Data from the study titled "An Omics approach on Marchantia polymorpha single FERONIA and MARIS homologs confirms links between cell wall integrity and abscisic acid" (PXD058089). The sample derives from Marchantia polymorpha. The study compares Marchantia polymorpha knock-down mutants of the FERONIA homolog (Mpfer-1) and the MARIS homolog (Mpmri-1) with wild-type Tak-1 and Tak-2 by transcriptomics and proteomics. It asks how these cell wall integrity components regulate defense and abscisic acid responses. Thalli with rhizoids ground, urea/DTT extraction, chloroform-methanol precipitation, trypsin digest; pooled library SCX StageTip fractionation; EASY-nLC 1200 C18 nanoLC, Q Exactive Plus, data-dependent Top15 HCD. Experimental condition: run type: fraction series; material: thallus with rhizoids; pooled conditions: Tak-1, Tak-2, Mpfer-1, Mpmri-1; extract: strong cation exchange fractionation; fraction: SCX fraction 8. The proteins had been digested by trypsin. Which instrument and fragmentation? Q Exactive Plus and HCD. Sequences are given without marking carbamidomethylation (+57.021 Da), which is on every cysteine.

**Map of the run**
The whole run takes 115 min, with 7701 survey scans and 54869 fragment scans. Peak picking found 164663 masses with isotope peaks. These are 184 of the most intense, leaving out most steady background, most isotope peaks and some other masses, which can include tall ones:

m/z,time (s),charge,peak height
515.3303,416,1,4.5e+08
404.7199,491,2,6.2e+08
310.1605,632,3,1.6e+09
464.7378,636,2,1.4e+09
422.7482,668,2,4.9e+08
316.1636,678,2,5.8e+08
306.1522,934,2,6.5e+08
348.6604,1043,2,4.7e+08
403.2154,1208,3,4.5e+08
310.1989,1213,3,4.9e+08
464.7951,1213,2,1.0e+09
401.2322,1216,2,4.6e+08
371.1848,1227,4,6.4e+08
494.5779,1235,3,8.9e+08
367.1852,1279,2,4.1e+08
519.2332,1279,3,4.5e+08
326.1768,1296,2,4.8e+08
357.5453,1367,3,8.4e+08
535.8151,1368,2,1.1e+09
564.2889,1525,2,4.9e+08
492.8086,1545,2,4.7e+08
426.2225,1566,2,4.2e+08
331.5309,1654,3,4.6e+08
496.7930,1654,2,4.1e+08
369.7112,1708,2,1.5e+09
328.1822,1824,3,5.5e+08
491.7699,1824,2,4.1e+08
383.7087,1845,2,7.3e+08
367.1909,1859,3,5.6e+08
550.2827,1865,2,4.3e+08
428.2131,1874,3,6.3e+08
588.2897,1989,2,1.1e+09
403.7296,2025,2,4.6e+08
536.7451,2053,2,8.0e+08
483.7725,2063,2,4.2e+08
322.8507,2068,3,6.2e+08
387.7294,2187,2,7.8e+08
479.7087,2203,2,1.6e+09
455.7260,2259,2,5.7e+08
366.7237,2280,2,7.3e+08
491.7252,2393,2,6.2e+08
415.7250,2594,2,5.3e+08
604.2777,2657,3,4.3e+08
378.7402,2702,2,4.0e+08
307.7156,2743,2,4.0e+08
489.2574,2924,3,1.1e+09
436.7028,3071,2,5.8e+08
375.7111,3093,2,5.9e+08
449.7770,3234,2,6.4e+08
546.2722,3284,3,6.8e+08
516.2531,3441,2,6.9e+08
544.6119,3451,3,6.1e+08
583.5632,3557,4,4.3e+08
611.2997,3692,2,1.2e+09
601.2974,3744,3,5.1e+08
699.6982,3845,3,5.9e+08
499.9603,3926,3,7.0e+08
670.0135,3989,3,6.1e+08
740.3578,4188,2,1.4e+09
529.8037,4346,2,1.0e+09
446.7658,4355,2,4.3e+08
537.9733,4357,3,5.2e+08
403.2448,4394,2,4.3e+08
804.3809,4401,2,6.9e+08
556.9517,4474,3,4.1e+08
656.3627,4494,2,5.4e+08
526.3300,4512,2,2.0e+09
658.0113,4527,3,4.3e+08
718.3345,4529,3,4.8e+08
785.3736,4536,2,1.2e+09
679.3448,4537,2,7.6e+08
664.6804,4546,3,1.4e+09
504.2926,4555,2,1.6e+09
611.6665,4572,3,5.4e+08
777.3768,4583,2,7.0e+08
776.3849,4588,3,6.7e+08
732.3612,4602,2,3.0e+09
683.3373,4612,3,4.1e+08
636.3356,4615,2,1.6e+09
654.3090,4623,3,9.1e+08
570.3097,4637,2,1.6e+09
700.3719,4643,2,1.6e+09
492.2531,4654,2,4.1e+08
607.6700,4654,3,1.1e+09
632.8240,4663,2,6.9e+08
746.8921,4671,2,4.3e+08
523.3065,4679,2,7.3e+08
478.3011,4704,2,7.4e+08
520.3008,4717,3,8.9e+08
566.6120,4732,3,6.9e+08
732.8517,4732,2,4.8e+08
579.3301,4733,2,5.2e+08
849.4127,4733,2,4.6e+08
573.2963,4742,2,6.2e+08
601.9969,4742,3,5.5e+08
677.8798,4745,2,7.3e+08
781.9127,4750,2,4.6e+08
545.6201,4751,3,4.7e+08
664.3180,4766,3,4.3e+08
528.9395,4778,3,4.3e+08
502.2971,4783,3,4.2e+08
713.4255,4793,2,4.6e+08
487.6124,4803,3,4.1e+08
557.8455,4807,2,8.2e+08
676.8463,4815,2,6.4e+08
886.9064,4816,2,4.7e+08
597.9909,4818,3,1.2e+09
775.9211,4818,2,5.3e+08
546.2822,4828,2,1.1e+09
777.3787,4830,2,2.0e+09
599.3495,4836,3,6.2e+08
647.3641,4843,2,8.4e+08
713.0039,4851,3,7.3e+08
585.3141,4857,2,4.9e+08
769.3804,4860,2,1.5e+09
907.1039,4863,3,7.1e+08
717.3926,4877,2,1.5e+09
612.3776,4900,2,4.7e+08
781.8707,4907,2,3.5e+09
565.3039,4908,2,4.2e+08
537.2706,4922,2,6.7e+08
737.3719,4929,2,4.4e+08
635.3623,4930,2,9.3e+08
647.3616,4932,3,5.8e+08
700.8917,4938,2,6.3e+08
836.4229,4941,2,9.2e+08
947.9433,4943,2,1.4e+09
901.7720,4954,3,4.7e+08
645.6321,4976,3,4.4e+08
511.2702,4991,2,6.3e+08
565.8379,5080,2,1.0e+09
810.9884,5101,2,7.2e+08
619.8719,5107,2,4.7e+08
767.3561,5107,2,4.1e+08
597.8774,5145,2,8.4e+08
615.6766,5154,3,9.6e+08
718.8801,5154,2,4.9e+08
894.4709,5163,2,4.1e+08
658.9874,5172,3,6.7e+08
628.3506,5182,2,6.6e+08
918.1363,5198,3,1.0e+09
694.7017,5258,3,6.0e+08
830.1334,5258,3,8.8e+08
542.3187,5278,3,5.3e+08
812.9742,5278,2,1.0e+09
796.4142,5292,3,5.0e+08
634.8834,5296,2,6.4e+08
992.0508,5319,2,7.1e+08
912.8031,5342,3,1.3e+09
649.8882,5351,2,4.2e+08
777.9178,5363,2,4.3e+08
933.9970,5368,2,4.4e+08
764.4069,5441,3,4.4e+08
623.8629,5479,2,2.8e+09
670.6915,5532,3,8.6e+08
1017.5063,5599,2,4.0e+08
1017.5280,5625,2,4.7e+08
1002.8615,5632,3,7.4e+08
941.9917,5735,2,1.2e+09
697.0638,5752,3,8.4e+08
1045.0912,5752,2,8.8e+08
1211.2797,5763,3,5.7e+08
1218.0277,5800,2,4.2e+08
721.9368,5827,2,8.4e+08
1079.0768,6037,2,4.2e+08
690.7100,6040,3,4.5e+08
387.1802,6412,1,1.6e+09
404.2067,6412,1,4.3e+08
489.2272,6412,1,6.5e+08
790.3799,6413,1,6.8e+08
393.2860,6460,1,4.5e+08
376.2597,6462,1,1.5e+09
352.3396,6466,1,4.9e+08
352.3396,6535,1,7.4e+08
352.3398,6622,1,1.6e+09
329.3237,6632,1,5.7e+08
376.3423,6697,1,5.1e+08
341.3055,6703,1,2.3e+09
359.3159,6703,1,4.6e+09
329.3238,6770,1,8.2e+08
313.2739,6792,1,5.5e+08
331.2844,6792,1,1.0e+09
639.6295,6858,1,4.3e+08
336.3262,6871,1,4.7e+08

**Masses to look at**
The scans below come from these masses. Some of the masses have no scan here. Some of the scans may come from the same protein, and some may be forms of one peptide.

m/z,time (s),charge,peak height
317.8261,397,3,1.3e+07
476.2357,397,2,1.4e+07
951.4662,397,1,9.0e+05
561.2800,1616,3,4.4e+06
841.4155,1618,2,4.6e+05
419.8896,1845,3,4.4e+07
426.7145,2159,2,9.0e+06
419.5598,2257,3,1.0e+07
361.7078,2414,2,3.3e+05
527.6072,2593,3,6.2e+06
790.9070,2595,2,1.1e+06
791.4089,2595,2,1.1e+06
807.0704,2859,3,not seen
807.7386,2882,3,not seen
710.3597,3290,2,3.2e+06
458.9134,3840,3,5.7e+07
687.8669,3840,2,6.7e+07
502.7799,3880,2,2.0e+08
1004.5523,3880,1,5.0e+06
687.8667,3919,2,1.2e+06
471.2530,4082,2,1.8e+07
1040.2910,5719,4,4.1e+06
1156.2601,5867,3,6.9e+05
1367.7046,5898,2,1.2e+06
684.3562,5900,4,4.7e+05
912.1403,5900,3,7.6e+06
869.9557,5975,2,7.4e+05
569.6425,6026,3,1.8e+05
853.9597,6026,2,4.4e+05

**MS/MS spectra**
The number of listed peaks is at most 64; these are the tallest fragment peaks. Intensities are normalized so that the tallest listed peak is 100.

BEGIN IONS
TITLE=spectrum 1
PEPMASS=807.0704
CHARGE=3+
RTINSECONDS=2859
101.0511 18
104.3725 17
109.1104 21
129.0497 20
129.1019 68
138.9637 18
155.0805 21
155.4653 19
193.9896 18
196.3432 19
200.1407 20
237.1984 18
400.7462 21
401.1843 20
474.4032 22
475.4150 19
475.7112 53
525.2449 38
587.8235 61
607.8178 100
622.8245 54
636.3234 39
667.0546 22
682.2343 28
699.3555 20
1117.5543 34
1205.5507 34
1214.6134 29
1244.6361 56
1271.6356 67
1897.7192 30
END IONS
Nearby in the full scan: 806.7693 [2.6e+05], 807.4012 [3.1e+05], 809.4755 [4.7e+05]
Candidate: M[+15.9949]PPHSQQQVVGPPYGQQQQLR - 0.90
Peak labels: {"1117.55": "y9", "1214.61": "y10", "607.82": "y10^2+", "1271.64": "y11", "636.32": "y11^2+", "475.71": "b8^2+", "525.24": "b9^2+", "1205.55": "b11"}

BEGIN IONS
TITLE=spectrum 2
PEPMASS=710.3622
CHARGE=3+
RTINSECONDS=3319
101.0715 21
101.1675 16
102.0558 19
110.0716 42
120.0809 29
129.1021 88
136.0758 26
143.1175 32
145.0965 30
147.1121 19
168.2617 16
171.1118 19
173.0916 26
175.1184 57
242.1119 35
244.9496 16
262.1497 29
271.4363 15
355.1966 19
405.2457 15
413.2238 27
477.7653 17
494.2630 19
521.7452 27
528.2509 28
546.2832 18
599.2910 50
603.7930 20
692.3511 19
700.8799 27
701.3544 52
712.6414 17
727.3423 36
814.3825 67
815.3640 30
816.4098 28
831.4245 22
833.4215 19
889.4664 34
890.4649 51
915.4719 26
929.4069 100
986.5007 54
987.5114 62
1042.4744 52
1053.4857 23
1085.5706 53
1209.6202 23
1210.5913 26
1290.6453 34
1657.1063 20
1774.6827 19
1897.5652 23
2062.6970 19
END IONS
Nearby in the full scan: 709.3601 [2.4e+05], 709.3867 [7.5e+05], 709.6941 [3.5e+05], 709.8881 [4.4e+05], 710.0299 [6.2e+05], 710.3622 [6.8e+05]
Candidate: ATSIEKGEVAVLDSQADTHR picked at isotope +2 - 0.99
Peak labels: {"175.12": "y1", "413.22": "y3", "528.25": "y4", "599.29": "y5", "727.34": "y6", "814.38": "y7", "929.41": "y8", "1042.47": "y9", "521.75": "y9^2+", "173.09": "b2", "816.41": "b8", "915.47": "b9", "986.50": "b10", "1085.57": "b11", "700.88": "b14^2+", "242.11": "b3-18", "355.20": "b4-18", "692.35": "b14-17^2+", "145.10": "a2", "143.12": "internal VA-28", "171.11": "internal VA", "101.07": "immonium Q", "102.06": "immonium E", "110.07": "immonium H", "987.51": "b10 iso1"}

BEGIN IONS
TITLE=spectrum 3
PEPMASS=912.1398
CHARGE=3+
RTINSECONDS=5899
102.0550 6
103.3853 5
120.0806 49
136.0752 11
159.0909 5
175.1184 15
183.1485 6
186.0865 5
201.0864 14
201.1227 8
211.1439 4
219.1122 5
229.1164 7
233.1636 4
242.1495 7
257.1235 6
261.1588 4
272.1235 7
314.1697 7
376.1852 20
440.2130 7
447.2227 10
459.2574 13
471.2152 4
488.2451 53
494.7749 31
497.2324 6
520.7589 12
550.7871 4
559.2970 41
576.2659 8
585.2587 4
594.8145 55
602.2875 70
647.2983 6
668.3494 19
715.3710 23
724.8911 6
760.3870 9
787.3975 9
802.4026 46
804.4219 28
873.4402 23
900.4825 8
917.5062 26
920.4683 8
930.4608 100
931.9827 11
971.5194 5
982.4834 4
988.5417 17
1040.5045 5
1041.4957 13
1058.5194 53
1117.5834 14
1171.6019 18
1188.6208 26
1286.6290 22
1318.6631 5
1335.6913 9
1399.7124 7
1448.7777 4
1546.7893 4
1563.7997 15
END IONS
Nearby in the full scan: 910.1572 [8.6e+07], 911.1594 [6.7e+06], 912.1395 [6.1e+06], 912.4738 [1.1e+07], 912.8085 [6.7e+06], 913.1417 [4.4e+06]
Candidate: PIDNGPPILAEAFLDIQGASINPSER - 0.99
Peak labels: {"175.12": "y1", "488.25": "y4", "602.29": "y5", "715.37": "y6", "802.40": "y7", "873.44": "y8", "930.46": "y9", "1058.52": "y10", "1171.60": "y11", "1286.63": "y12", "1399.71": "y13", "1546.79": "y14", "211.14": "b2", "440.21": "b4", "497.23": "b5", "804.42": "b8", "917.51": "b9", "988.54": "b10", "1117.58": "b11", "1188.62": "b12", "1335.69": "b13", "1448.78": "b14", "1563.80": "b15", "471.22": "y4-17", "585.26": "y5-17", "1040.50": "y10-18", "1041.50": "y10-17", "520.76": "y10-18^2+", "787.40": "b8-17", "900.48": "b9-17", "971.52": "b10-17", "1318.66": "b13-17", "183.15": "a2", "186.09": "internal QG", "201.09": "internal AE", "201.12": "internal SI", "219.11": "internal AF", "229.12": "internal ID", "233.16": "internal FL-28", "242.15": "internal IQ", "257.12": "internal QGA", "261.16": "internal FL", "272.12": "internal AEA", "314.17": "internal LAE", "376.19": "internal FLD", "447.22": "internal AFLD", "102.06": "immonium E", "120.08": "immonium F"}

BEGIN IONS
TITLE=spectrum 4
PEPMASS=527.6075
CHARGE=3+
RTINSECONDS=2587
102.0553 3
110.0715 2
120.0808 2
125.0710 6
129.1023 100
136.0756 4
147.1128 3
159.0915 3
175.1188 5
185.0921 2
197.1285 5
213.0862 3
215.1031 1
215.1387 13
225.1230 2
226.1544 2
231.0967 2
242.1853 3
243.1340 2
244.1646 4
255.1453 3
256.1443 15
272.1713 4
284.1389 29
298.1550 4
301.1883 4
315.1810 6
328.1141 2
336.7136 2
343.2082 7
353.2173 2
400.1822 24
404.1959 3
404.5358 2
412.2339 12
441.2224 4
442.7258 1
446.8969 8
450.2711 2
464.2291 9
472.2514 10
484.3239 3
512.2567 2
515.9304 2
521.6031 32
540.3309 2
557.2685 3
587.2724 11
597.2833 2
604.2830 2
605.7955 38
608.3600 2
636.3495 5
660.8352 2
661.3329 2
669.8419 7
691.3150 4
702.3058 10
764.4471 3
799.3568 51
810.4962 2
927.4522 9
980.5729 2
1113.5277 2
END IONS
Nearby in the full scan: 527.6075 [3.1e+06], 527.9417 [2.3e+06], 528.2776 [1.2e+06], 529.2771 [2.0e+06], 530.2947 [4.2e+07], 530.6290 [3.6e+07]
Candidate: ELKPWKPDDEAPR - 0.99
Peak labels: {"175.12": "y1", "272.17": "y2", "343.21": "y3", "472.25": "y4", "587.27": "y5", "702.31": "y6", "799.36": "y7", "400.18": "y7^2+", "927.45": "y8", "464.23": "y8^2+", "1113.53": "y9", "557.27": "y9^2+", "605.80": "y10^2+", "404.20": "y10^3+", "669.84": "y11^2+", "446.90": "y11^3+", "243.13": "b2", "255.15": "y2-17", "597.28": "y10-17^2+", "660.84": "y11-18^2+", "661.33": "y11-17^2+", "225.12": "b2-18", "353.22": "b3-18", "450.27": "b4-18", "636.35": "b5-18", "764.45": "b6-18", "102.06": "a1", "215.14": "a2", "521.60": "parent-18^3+", "185.09": "internal PD-28", "213.09": "internal PD", "226.15": "internal KP", "242.19": "internal LK", "256.14": "internal PW-28", "284.14": "internal PW", "315.18": "internal WK", "328.11": "internal PDD", "412.23": "internal KPW", "540.33": "internal KPWK", "159.09": "immonium W"}

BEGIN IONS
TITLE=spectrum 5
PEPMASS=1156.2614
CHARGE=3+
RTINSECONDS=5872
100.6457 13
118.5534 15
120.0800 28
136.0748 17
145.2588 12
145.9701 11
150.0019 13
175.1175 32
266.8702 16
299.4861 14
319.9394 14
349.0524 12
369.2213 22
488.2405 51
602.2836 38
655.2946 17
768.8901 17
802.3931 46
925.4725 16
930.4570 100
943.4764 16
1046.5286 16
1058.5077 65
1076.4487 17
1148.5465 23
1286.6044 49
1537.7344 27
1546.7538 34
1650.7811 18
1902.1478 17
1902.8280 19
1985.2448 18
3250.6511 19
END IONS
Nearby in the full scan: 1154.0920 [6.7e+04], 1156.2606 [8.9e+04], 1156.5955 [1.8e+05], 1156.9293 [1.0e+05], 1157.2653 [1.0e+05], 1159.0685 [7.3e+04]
Relative to scan 3, this peptide measures about 732.36 Da heavier. The peaks in common include that scan's y1, y4, y5, y7, y9 and y12.
Candidate: IFN[+0.9840]GSGRPIDNGPPILAEAFLDIQGASINPSER - 0.50 / IFNGSGRPIDN[+0.9840]GPPILAEAFLDIQGASINPSER - 0.25 / anything else - 0.25
Peak labels (best match): {"175.12": "y1", "488.24": "y4", "602.28": "y5", "802.39": "y7", "930.46": "y9", "1286.60": "y12", "1546.75": "y14", "943.48": "b9", "1058.51": "b10", "768.89": "b15^2+", "925.47": "b18^2+", "655.29": "b13-17^2+", "120.08": "immonium F"}

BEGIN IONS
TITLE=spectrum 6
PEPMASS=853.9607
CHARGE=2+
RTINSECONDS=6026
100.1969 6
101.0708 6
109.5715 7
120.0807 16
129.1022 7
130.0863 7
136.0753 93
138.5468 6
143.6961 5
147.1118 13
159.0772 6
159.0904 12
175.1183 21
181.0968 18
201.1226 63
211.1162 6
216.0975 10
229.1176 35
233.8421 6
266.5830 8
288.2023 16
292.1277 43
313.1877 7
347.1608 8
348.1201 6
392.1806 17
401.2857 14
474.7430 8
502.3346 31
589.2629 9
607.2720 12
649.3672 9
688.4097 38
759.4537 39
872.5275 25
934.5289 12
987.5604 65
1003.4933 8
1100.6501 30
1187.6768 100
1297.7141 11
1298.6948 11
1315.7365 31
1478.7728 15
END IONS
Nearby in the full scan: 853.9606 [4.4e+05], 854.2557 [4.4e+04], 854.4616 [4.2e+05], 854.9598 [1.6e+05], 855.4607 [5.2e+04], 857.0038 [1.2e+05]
Candidate: DIYQSLDLAWTLLR - 0.99
Peak labels: {"175.12": "y1", "288.20": "y2", "401.29": "y3", "502.33": "y4", "688.41": "y5", "759.45": "y6", "872.53": "y7", "987.56": "y8", "1100.65": "y9", "1187.68": "y10", "1315.74": "y11", "229.12": "b2", "392.18": "b3", "607.27": "b5", "1297.71": "y11-18", "1298.69": "y11-17", "649.37": "y11-18^2+", "589.26": "b5-18", "201.12": "a2", "216.10": "internal QS", "292.13": "internal YQ", "101.07": "immonium Q", "136.08": "immonium Y", "159.09": "immonium W"}

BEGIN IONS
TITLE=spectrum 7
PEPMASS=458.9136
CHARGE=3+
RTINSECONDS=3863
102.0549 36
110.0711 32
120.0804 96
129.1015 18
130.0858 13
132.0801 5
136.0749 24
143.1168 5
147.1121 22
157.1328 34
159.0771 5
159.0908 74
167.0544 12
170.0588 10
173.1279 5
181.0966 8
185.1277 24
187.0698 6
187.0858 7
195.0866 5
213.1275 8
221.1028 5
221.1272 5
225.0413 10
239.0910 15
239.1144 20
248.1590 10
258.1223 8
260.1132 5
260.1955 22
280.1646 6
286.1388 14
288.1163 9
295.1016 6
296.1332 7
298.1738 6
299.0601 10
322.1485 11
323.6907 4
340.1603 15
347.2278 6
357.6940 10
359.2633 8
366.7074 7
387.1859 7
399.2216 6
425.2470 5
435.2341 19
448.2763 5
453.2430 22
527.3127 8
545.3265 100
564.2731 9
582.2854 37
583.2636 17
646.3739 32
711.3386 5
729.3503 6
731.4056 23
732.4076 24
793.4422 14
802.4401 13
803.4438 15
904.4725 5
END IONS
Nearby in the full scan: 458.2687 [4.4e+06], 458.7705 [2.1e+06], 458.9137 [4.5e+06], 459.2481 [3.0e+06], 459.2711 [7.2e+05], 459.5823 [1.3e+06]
Candidate: HTTIEFTGEVLK - 0.99
Peak labels: {"147.11": "y1", "260.20": "y2", "359.26": "y3", "545.33": "y5", "646.37": "y6", "323.69": "y6^2+", "793.44": "y7", "239.11": "b2", "340.16": "b3", "453.24": "b4", "582.29": "b5", "729.35": "b6", "129.10": "y1-18", "130.09": "y1-17", "527.31": "y5-18", "904.47": "y8-18", "221.10": "b2-18", "322.15": "b3-18", "435.23": "b4-18", "564.27": "b5-18", "711.34": "b6-18", "425.25": "a4", "159.08": "internal TG", "187.07": "internal GE", "286.14": "internal GEV", "288.12": "internal TGE", "387.19": "internal TGEV", "399.22": "internal GEVL", "102.05": "immonium E", "110.07": "immonium H", "120.08": "immonium F"}

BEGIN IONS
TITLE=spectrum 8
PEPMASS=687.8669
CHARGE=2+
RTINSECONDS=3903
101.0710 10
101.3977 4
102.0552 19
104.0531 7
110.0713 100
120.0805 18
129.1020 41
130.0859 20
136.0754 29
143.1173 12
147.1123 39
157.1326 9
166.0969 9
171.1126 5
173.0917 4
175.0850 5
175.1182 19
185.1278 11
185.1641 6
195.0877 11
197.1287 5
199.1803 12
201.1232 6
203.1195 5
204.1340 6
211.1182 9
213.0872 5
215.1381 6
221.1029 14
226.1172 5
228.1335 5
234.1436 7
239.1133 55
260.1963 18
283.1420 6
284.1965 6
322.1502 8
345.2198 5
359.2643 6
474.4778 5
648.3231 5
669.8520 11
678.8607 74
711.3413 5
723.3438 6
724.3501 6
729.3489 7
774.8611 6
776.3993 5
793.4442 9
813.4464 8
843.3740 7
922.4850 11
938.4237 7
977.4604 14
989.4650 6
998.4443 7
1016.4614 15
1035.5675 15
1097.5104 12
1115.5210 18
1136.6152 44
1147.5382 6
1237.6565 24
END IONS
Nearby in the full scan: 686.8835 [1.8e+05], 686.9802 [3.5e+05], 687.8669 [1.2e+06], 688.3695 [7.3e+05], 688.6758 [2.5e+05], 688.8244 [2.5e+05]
Same neutral mass as scan 7, in a different charge state. Recurring here: scan 7's b2, b6, y1, y2, y3 and y7.
Candidate: HTTIEFTGEVLK - 0.99
Peak labels: {"147.11": "y1", "260.20": "y2", "359.26": "y3", "793.44": "y7", "922.49": "y8", "1035.57": "y9", "1136.62": "y10", "1237.66": "y11", "239.11": "b2", "729.35": "b6", "1016.46": "b9", "129.10": "y1-18", "130.09": "y1-17", "221.10": "b2-18", "322.15": "b3-18", "711.34": "b6-18", "998.44": "b9-18", "211.12": "a2", "678.86": "parent-18^2+", "197.13": "internal TI-18", "215.14": "internal TI", "102.06": "immonium E", "110.07": "immonium H", "120.08": "immonium F"}

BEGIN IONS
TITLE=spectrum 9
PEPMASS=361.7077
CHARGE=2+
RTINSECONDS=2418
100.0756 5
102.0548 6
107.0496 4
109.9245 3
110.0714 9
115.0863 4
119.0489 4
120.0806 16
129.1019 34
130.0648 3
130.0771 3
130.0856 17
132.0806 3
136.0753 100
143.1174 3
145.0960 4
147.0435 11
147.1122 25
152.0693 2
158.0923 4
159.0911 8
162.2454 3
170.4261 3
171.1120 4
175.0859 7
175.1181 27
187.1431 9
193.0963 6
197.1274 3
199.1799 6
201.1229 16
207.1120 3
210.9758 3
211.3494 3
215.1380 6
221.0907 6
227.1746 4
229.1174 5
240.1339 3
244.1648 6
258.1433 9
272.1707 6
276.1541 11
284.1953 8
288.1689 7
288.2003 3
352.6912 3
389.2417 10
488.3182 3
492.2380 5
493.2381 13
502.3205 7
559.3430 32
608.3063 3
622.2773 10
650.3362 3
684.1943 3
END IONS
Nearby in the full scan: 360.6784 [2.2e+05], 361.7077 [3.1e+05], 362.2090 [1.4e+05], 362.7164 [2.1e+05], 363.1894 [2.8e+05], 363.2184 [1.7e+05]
Candidate: none found

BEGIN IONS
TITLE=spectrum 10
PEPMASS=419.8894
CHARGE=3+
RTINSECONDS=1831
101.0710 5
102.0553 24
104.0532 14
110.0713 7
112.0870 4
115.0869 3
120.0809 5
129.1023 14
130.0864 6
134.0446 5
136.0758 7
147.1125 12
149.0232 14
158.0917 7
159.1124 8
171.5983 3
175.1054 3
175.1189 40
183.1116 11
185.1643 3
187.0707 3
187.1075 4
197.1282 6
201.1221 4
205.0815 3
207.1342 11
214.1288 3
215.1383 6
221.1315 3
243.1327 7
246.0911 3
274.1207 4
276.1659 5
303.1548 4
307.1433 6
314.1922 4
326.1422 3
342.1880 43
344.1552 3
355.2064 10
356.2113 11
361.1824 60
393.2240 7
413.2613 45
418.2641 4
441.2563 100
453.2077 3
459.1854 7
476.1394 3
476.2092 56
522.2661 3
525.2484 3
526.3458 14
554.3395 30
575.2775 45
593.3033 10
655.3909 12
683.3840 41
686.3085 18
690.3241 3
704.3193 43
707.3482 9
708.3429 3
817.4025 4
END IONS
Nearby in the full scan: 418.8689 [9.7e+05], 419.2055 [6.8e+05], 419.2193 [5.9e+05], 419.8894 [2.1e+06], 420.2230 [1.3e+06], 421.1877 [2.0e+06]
Candidate: RGQVLEVDGER - 0.99
Peak labels: {"175.12": "y1", "361.18": "y3", "476.21": "y4", "575.28": "y5", "704.32": "y6", "817.40": "y7", "214.13": "b2", "342.19": "b3", "171.60": "b3^2+", "441.26": "b4", "221.13": "b4^2+", "554.34": "b5", "683.38": "b6", "158.09": "y1-17", "344.16": "y3-17", "459.19": "y4-17", "686.31": "y6-18", "314.19": "a3", "413.26": "a4", "526.35": "a5", "655.39": "a6", "187.07": "internal GE", "215.14": "internal LE-28", "243.13": "internal LE", "101.07": "immonium Q", "102.06": "immonium E", "112.09": "immonium R-17"}

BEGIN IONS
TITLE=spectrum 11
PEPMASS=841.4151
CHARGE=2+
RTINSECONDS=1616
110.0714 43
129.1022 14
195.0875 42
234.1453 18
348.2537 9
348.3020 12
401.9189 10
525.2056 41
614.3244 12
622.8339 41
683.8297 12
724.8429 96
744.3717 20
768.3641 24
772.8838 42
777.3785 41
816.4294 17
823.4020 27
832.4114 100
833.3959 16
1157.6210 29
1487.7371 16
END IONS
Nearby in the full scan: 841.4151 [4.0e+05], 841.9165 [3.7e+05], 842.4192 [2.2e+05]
Candidate: HGSQDGGARPLGSLDSK - 0.90
Peak labels: {"234.15": "y2", "1157.62": "y12", "1487.74": "y15", "744.37": "y15^2+", "772.88": "y16^2+", "195.09": "b2", "525.21": "b5", "724.84": "b15^2+", "768.36": "b16^2+", "129.10": "y1-18", "832.41": "parent-18^2+", "110.07": "immonium H"}

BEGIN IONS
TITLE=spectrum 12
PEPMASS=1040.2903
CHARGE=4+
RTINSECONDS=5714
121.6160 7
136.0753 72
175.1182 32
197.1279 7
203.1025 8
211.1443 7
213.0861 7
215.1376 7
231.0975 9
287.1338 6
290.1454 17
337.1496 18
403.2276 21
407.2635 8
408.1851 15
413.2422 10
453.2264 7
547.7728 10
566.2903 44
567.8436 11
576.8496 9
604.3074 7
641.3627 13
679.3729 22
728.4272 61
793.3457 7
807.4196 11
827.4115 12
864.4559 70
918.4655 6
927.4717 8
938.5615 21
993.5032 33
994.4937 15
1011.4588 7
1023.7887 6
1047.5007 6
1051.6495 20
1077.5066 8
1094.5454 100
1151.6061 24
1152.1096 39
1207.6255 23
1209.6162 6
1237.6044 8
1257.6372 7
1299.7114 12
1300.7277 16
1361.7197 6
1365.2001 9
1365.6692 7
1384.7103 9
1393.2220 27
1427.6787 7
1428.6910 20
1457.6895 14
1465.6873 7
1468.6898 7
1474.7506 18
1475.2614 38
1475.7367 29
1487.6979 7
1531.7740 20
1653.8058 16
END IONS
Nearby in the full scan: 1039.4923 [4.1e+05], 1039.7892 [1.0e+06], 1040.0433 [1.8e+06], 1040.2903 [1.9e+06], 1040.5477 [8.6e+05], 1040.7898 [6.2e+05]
Candidate: KGSITQIPILTM[+15.9949]PNDDITHPIPDLTGYITEGQIYIDR picked at isotope +3 - 0.98
Peak labels: {"175.12": "y1", "290.15": "y2", "403.23": "y3", "566.29": "y4", "679.37": "y5", "807.42": "y6", "864.46": "y7", "993.50": "y8", "1094.55": "y9", "547.77": "y9^2+", "1207.63": "y10", "604.31": "y10^2+", "1428.69": "y25^2+", "728.43": "b7", "413.24": "b8^2+", "938.56": "b9", "1051.65": "b10", "576.85": "b11^2+", "1299.71": "b12", "927.47": "b17^2+", "1151.61": "b21^2+", "1257.64": "b23^2+", "1393.22": "b26^2+", "1474.75": "b27^2+", "1077.51": "y9-17", "567.84": "b11-18^2+", "641.36": "b12-18^2+", "918.47": "b17-18^2+", "1384.71": "b26-17^2+", "197.13": "internal IT-18", "203.10": "internal TE-28", "211.14": "internal IP", "213.09": "internal PD", "215.14": "internal IT", "231.10": "internal TE", "136.08": "immonium Y", "1152.11": "b21^2+ iso1", "1475.26": "b27^2+ iso1"}

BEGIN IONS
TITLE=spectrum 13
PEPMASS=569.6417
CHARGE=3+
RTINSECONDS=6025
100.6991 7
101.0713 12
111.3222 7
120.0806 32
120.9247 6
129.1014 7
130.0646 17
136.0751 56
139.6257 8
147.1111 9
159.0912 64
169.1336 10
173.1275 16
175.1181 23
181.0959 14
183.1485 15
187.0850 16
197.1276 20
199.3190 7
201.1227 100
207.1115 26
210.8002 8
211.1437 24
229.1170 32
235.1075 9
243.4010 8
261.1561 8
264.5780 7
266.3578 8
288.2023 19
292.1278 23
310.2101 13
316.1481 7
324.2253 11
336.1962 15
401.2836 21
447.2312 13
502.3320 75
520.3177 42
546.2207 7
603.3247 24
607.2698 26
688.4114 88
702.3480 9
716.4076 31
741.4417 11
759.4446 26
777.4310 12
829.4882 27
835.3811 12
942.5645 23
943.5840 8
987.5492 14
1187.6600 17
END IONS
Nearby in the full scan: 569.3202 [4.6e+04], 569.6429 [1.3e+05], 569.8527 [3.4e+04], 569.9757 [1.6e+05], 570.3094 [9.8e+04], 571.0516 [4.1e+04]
The same neutral mass as scan 6, in a different charge state and at about the same time. Recurring here: scan 6's y1, y2, y3, y4, y5, y6, y8 and y10.
Candidate: DIYQSLDLAWTLLR - 0.99
Peak labels: {"175.12": "y1", "288.20": "y2", "401.28": "y3", "502.33": "y4", "688.41": "y5", "759.44": "y6", "987.55": "y8", "1187.66": "y10", "229.12": "b2", "607.27": "b5", "835.38": "b7", "336.20": "y5-17^2+", "741.44": "y6-18", "702.35": "b6-18", "201.12": "a2", "292.13": "internal YQ", "316.15": "internal SLD", "101.07": "immonium Q", "136.08": "immonium Y", "159.09": "immonium W"}

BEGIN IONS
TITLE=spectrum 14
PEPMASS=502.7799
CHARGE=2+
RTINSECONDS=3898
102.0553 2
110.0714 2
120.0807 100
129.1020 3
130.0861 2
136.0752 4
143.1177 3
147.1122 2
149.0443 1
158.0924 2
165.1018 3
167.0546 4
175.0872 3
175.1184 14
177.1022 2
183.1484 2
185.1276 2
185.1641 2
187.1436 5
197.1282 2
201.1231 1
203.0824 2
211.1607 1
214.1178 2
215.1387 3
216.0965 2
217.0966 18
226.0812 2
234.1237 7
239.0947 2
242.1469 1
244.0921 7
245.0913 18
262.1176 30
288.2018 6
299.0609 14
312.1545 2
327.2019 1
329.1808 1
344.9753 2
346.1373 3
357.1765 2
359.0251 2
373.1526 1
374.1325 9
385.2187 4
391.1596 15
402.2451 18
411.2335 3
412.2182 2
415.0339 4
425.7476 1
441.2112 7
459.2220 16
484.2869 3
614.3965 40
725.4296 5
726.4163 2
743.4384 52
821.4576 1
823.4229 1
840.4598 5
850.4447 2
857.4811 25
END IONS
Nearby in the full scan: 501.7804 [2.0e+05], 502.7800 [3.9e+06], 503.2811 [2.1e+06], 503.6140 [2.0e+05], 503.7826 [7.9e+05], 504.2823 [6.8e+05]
Candidate: FNEIVNLR - 0.99
Peak labels: {"175.12": "y1", "288.20": "y2", "402.25": "y3", "614.40": "y5", "743.44": "y6", "857.48": "y7", "262.12": "b2", "391.16": "b3", "158.09": "y1-17", "385.22": "y3-17", "484.29": "y4-17", "725.43": "y6-18", "726.42": "y6-17", "840.46": "y7-17", "245.09": "b2-17", "373.15": "b3-18", "374.13": "b3-17", "234.12": "a2", "214.12": "internal VN", "216.10": "internal NE-28", "226.08": "internal NE-18", "244.09": "internal NE", "327.20": "internal IVN", "357.18": "internal NEI", "102.06": "immonium E", "120.08": "immonium F"}

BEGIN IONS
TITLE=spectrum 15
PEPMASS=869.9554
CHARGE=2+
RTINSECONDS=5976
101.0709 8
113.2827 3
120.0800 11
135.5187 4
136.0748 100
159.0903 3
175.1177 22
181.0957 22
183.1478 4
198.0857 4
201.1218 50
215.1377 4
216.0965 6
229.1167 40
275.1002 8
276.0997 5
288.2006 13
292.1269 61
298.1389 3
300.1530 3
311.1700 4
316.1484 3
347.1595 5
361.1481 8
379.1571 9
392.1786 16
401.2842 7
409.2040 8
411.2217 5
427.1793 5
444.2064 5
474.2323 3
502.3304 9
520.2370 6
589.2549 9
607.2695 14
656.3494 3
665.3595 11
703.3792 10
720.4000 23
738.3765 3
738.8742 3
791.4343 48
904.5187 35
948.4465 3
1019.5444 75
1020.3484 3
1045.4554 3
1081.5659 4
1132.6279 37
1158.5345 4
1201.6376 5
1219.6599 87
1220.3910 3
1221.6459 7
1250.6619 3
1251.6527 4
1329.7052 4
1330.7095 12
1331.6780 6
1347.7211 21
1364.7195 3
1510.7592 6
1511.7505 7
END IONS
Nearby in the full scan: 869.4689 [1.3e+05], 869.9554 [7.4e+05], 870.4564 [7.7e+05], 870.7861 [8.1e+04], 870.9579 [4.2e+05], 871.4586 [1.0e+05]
Against scan 6, this peptide measures about 31.99 Da heavier. Shared peaks include that scan's b2, b3, b5, y1, y2, y3 and y4. Shifted by that mass: that scan's y5 to 720.40, y6 to 791.43, y7 to 904.52, y8 to 1019.54, y9 to 1132.63.
Candidate: DIYQSLDLAW[+31.9898]TLLR - 0.90
Peak labels: {"175.12": "y1", "288.20": "y2", "401.28": "y3", "502.33": "y4", "720.40": "y5", "791.43": "y6", "904.52": "y7", "1019.54": "y8", "1132.63": "y9", "1219.66": "y10", "1347.72": "y11", "229.12": "b2", "392.18": "b3", "520.24": "b4", "607.27": "b5", "703.38": "y5-17", "1329.71": "y11-18", "665.36": "y11-18^2+", "589.25": "b5-18", "201.12": "a2", "198.09": "internal QS-18", "215.14": "internal TL", "216.10": "internal QS", "292.13": "internal YQ", "298.14": "internal SLD-18", "300.15": "internal DLA", "316.15": "internal SLD", "361.15": "internal YQS-18", "379.16": "internal YQS", "444.21": "internal QSLD", "101.07": "immonium Q", "136.07": "immonium Y", "159.09": "immonium W"}

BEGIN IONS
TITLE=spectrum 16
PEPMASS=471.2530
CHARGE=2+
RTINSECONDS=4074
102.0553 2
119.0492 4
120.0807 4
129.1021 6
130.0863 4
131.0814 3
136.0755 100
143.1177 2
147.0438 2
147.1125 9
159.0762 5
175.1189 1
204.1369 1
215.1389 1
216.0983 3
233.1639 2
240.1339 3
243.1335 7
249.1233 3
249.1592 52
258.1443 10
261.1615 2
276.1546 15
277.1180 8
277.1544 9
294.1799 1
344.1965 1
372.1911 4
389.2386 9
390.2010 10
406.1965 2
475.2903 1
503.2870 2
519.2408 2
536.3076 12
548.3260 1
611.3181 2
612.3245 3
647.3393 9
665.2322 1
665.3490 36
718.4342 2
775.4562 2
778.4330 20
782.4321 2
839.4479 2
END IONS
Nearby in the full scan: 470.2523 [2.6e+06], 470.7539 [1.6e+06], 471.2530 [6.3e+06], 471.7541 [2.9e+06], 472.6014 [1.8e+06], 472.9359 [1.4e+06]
Candidate: YLEFIEK - 0.50 / YLEFLEK - 0.50
Peak labels (best match): {"147.11": "y1", "276.15": "y2", "389.24": "y3", "536.31": "y4", "665.35": "y5", "778.43": "y6", "277.15": "b2", "406.20": "b3", "129.10": "y1-18", "130.09": "y1-17", "258.14": "y2-18", "647.34": "y5-18", "249.16": "a2", "215.14": "internal LE-28", "233.16": "internal FI-28", "243.13": "internal LE", "249.12": "internal EF-28", "261.16": "internal FI", "277.12": "internal EF", "372.19": "internal LEF-18", "390.20": "internal LEF", "503.29": "internal LEFI", "519.24": "internal EFIE", "102.06": "immonium E", "120.08": "immonium F", "136.08": "immonium Y"}

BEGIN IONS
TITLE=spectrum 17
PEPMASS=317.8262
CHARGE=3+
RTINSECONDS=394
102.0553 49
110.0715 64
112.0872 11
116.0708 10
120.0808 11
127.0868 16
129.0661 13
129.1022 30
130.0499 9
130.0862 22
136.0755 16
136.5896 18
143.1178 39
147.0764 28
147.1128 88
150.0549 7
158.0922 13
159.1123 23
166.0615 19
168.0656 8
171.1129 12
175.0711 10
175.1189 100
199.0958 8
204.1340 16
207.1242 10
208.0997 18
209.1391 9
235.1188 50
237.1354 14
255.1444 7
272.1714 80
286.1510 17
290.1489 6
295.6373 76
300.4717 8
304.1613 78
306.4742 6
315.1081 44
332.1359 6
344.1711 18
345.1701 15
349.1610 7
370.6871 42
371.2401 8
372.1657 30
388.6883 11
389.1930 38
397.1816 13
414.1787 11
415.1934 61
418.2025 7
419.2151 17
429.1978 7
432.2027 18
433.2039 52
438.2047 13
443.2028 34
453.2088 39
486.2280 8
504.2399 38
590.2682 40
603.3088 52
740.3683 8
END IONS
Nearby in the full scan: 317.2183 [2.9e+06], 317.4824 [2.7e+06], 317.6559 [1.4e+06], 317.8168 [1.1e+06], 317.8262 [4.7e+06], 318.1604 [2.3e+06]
Candidate: NPHVAEER - 0.99
Peak labels: {"175.12": "y1", "304.16": "y2", "433.20": "y3", "504.24": "y4", "603.31": "y5", "740.37": "y6", "370.69": "y6^2+", "419.22": "y7^2+", "349.16": "b3", "158.09": "y1-17", "286.15": "y2-18", "415.19": "y3-18", "208.10": "y3-18^2+", "486.23": "y4-18", "332.14": "b3-17", "429.20": "internal VAEE", "102.06": "immonium E", "110.07": "immonium H", "112.09": "immonium R-17"}

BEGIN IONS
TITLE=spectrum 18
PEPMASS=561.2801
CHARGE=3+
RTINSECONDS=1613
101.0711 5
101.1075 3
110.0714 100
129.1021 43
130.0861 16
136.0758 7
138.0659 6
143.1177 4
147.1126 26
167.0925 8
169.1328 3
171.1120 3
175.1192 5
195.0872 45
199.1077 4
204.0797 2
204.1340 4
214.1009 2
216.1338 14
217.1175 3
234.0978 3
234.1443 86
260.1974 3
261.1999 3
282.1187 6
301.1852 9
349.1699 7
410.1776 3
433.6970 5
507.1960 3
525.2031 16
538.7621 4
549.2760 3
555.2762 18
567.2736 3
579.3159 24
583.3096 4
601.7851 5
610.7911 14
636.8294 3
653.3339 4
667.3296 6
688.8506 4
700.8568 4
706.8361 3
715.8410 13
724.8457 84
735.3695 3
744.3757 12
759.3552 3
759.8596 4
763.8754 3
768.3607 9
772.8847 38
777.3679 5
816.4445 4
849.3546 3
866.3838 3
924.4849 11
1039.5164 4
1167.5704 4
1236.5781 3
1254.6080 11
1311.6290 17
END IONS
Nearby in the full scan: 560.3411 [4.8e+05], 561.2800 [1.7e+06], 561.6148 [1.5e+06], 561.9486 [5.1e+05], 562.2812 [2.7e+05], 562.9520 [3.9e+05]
The same neutral mass as scan 11, at another charge and at about the same time. Recurring here: that scan's b2, b5, b15^2+, b16^2+, y2, y15^2+ and y16^2+.
Candidate: HGSQDGGARPLGSLDSK - 0.99
Peak labels: {"147.11": "y1", "234.14": "y2", "349.17": "y3", "816.44": "y8", "579.32": "y12^2+", "636.83": "y13^2+", "700.86": "y14^2+", "744.38": "y15^2+", "772.88": "y16^2+", "195.09": "b2", "282.12": "b3", "410.18": "b4", "525.20": "b5", "866.38": "b9", "433.70": "b9^2+", "538.76": "b11^2+", "567.27": "b12^2+", "610.79": "b13^2+", "667.33": "b14^2+", "724.85": "b15^2+", "768.36": "b16^2+", "129.10": "y1-18", "130.09": "y1-17", "216.13": "y2-18", "217.12": "y2-17", "735.37": "y15-18^2+", "763.88": "y16-18^2+", "507.20": "b5-18", "849.35": "b9-17", "601.79": "b13-18^2+", "715.84": "b15-18^2+", "759.36": "b16-18^2+", "167.09": "a2", "555.28": "parent-18^3+", "143.12": "internal LG-28", "171.11": "internal LG", "583.31": "internal PLGSLD", "101.07": "immonium Q", "101.11": "immonium K", "110.07": "immonium H", "759.86": "b16-18^2+ iso1"}

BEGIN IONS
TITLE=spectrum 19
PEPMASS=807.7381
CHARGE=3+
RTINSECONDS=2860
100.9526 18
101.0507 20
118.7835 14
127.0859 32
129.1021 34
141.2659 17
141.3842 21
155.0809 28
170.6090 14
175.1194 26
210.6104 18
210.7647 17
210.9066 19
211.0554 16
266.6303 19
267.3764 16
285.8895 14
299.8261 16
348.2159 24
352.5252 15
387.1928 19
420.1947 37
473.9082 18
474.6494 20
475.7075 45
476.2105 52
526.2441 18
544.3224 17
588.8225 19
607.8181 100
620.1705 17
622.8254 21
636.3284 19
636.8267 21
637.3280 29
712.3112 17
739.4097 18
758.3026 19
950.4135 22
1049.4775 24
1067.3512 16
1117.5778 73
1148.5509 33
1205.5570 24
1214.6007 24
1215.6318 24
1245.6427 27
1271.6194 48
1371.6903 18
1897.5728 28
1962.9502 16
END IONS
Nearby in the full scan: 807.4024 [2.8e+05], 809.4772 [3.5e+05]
Candidate: M[+15.9949]PPHSQQQVVGPPYGQQQQLR picked at isotope +2 - 0.65 / MPPH[+15.9949]SQQQVVGPPYGQQQQLR picked at isotope +2 - 0.10 / anything else - 0.25
Peak labels (best match): {"175.12": "y1", "544.32": "y4", "1117.58": "y9", "607.82": "y10^2+", "636.33": "y11^2+", "950.41": "b8", "475.71": "b8^2+", "1049.48": "b9", "1148.55": "b10", "1205.56": "b11", "476.21": "b8^2+ iso1", "636.83": "y11^2+ iso1", "637.33": "y11^2+ iso2"}

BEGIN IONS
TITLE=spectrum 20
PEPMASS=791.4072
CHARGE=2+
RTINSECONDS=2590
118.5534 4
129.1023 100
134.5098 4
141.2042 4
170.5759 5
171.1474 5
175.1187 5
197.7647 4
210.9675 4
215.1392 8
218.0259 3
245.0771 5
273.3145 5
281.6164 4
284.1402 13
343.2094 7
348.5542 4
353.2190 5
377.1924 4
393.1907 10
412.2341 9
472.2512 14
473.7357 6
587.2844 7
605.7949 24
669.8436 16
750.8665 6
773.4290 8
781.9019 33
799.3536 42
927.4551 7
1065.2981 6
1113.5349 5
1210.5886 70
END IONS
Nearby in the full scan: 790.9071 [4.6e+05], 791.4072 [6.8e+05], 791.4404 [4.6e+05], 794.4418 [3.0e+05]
Candidate: ELKPWKPDDEAPR picked at isotope +1 - 0.99
Peak labels: {"175.12": "y1", "343.21": "y3", "472.25": "y4", "587.28": "y5", "799.35": "y7", "927.46": "y8", "1113.53": "y9", "1210.59": "y10", "605.79": "y10^2+", "669.84": "y11^2+", "353.22": "b3-18", "215.14": "a2", "781.90": "parent-18^2+", "245.08": "internal DE", "284.14": "internal PW", "412.23": "internal KPW"}

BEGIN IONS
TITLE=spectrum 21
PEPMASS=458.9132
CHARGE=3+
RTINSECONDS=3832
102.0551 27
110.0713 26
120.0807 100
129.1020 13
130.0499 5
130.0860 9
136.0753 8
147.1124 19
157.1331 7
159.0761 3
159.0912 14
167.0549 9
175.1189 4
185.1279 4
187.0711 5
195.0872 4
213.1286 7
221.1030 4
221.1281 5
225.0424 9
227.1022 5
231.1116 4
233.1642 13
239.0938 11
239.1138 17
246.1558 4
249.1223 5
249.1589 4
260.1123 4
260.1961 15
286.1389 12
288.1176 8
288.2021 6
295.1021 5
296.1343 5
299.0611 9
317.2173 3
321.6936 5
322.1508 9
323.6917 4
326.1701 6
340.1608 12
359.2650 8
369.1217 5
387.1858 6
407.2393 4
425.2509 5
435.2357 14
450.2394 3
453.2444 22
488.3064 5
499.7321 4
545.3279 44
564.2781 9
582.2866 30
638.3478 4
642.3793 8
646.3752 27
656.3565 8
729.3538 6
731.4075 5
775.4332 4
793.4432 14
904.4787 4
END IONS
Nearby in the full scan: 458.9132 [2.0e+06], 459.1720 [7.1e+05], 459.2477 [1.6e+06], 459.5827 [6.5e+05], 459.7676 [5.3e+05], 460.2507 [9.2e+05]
Same precursor as scan 7. Recurring here: that scan's b6, y1, y2, y3, y5, y6, y6^2+ and y7.
Candidate: HTTIEFTGEVLK - 0.99
Peak labels: {"147.11": "y1", "260.20": "y2", "359.27": "y3", "488.31": "y4", "545.33": "y5", "646.38": "y6", "323.69": "y6^2+", "793.44": "y7", "239.11": "b2", "340.16": "b3", "453.24": "b4", "582.29": "b5", "729.35": "b6", "129.10": "y1-18", "130.09": "y1-17", "775.43": "y7-18", "904.48": "y8-18", "221.10": "b2-18", "322.15": "b3-18", "435.24": "b4-18", "564.28": "b5-18", "499.73": "b9-18^2+", "425.25": "a4", "159.08": "internal TG", "187.07": "internal GE", "221.13": "internal FT-28", "231.11": "internal FT-18", "249.12": "internal FT", "286.14": "internal GEV", "288.12": "internal TGE", "387.19": "internal TGEV", "102.06": "immonium E", "110.07": "immonium H", "120.08": "immonium F"}

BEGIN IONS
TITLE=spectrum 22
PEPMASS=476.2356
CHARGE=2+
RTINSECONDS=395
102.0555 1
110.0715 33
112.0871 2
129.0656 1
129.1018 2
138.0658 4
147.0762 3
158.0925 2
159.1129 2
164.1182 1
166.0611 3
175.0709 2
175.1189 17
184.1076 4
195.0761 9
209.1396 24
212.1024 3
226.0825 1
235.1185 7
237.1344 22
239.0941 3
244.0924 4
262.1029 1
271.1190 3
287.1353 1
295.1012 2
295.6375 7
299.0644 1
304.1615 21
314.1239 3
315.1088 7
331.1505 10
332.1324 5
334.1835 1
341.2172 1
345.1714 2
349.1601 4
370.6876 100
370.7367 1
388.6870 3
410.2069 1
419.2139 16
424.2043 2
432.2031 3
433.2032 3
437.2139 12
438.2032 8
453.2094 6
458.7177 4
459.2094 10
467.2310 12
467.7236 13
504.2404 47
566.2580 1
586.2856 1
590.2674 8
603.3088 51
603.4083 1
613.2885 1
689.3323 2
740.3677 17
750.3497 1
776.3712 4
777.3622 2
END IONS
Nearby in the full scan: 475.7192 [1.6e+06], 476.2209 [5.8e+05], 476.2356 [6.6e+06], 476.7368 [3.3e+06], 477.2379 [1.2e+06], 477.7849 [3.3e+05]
The same neutral mass as scan 17, in a different charge state and at about the same time. The peaks in common include that scan's y1, y2, y3, y4, y5, y6, y6^2+ and y7^2+.
Candidate: NPHVAEER - 0.99
Peak labels: {"175.12": "y1", "304.16": "y2", "433.20": "y3", "504.24": "y4", "603.31": "y5", "740.37": "y6", "370.69": "y6^2+", "419.21": "y7^2+", "212.10": "b2", "349.16": "b3", "158.09": "y1-17", "287.14": "y2-17", "586.29": "y5-17", "410.21": "y7-18^2+", "195.08": "b2-17", "331.15": "b3-18", "332.13": "b3-17", "184.11": "a2", "467.23": "parent-18^2+", "467.72": "parent-17^2+", "209.14": "internal HV-28", "235.12": "internal PH", "237.13": "internal HV", "437.21": "internal HVAE", "102.06": "immonium E", "110.07": "immonium H", "112.09": "immonium R-17"}
Another precursor seems to contribute: SSSVHYDR, 2+, precursor 475.72. Ions: b2 175.07, b3 262.10, y3 453.21, y4 590.27, y5 689.33, y6 776.37

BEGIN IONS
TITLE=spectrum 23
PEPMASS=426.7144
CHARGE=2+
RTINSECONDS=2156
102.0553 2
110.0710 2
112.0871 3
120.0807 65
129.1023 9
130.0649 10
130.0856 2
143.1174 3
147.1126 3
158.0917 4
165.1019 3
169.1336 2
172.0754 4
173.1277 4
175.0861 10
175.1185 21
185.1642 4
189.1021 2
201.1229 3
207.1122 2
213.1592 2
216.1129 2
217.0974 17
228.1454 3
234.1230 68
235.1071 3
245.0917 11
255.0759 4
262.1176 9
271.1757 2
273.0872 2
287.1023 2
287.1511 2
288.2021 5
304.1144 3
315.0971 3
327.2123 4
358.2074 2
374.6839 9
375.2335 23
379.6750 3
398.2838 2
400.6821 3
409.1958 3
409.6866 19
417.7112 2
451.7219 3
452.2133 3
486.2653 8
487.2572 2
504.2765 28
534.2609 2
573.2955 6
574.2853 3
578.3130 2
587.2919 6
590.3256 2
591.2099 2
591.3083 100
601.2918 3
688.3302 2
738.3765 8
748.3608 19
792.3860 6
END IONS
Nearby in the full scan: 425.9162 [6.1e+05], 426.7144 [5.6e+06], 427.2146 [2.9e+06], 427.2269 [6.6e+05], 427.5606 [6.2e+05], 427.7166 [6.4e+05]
Candidate: NFSESLR - 0.99
Peak labels: {"175.12": "y1", "288.20": "y2", "375.23": "y3", "504.28": "y4", "591.31": "y5", "738.38": "y6", "262.12": "b2", "158.09": "y1-17", "271.18": "y2-17", "358.21": "y3-17", "486.27": "y4-18", "573.30": "y5-18", "574.29": "y5-17", "287.15": "y5-18^2+", "245.09": "b2-17", "234.12": "a2", "417.71": "parent-18^2+", "173.13": "internal SL-28", "201.12": "internal SL", "207.11": "internal FS-28", "217.10": "internal FS-18", "235.11": "internal FS", "304.11": "internal SES", "102.06": "immonium E", "112.09": "immonium R-17", "120.08": "immonium F"}

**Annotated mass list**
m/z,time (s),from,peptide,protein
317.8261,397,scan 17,NPHVAEER,LsmAD domain-containing protein (A0AAF6BZX9)
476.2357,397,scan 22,NPHVAEER,LsmAD domain-containing protein (A0AAF6BZX9)
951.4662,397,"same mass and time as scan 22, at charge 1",NPHVAEER,LsmAD domain-containing protein (A0AAF6BZX9)
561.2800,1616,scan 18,HGSQDGGARPLGSLDSK,LsmAD domain-containing protein (A0AAF6BZX9)
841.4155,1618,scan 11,HGSQDGGARPLGSLDSK,LsmAD domain-containing protein (A0AAF6BZX9)
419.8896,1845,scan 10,RGQVLEVDGER,Vacuolar proton pump subunit B (A0A176VED0)
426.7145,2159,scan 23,NFSESLR,LsmAD domain-containing protein (A0AAF6BZX9)
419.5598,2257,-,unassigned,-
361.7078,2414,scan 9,unassigned,-
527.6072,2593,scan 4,ELKPWKPDDEAPR,LsmAD domain-containing protein (A0AAF6BZX9)
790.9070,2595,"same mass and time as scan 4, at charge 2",ELKPWKPDDEAPR,LsmAD domain-containing protein (A0AAF6BZX9)
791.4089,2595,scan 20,ELKPWKPDDEAPR picked at isotope +1,LsmAD domain-containing protein (A0AAF6BZX9)
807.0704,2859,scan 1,M[+15.9949]PPHSQQQVVGPPYGQQQQLR,LsmAD domain-containing protein (A0AAF6BZX9)
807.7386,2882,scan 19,M[+15.9949]PPHSQQQVVGPPYGQQQQLR picked at isotope +2 (uncertain),"LsmAD domain-containing protein (A0AAF6BZX9), if the peptide is right"
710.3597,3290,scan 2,ATSIEKGEVAVLDSQADTHR picked at isotope +2,LsmAD domain-containing protein (A0AAF6BZX9)
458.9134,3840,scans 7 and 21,HTTIEFTGEVLK,Vacuolar proton pump subunit B (A0A176VED0)
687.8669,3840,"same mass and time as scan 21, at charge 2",HTTIEFTGEVLK,Vacuolar proton pump subunit B (A0A176VED0)
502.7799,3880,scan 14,FNEIVNLR,Vacuolar proton pump subunit B (A0A176VED0)
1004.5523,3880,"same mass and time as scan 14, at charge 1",FNEIVNLR,Vacuolar proton pump subunit B (A0A176VED0)
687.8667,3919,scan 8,HTTIEFTGEVLK,Vacuolar proton pump subunit B (A0A176VED0)
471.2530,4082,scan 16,YLEFIEK (I or L uncertain),Vacuolar proton pump subunit B (A0A176VED0)
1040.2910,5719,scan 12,KGSITQIPILTM[+15.9949]PNDDITHPIPDLTGYITEGQIYIDR picked at isotope +3,Vacuolar proton pump subunit B (A0A176VED0)
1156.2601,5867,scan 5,IFN[+0.9840]GSGRPIDNGPPILAEAFLDIQGASINPSER (uncertain),"Vacuolar proton pump subunit B (A0A176VED0), if the peptide is right"
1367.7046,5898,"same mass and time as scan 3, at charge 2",PIDNGPPILAEAFLDIQGASINPSER,Vacuolar proton pump subunit B (A0A176VED0)
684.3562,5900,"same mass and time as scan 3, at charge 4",PIDNGPPILAEAFLDIQGASINPSER,Vacuolar proton pump subunit B (A0A176VED0)
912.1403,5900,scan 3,PIDNGPPILAEAFLDIQGASINPSER,Vacuolar proton pump subunit B (A0A176VED0)
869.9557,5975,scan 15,DIYQSLDLAW[+31.9898]TLLR,Vacuolar proton pump subunit B (A0A176VED0)
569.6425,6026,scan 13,DIYQSLDLAWTLLR,Vacuolar proton pump subunit B (A0A176VED0)
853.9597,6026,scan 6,DIYQSLDLAWTLLR,Vacuolar proton pump subunit B (A0A176VED0)

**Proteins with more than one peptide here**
- Scans 1, 2, 4, 11, 17, 18, 20, 22 and 23: 6 peptides of LsmAD domain-containing protein (Mp_7g15450, A0AAF6BZX9). These scans cover residues 230-242, 310-317, 421-440, 543-549, 576-592 and 835-855 of its 1011 residues. Scan 19 may belong here too.
- Scans 3, 6, 7, 8, 10, 12, 13, 14, 15, 16 and 21: 7 peptides of Vacuolar proton pump subunit B (AXG93_2396s1030, A0A176VED0). These scans cover residues 46-53, 61-71, 87-98, 116-141, 328-364, 434-440 and 455-468 of its 493 residues. Scan 5 may belong here too.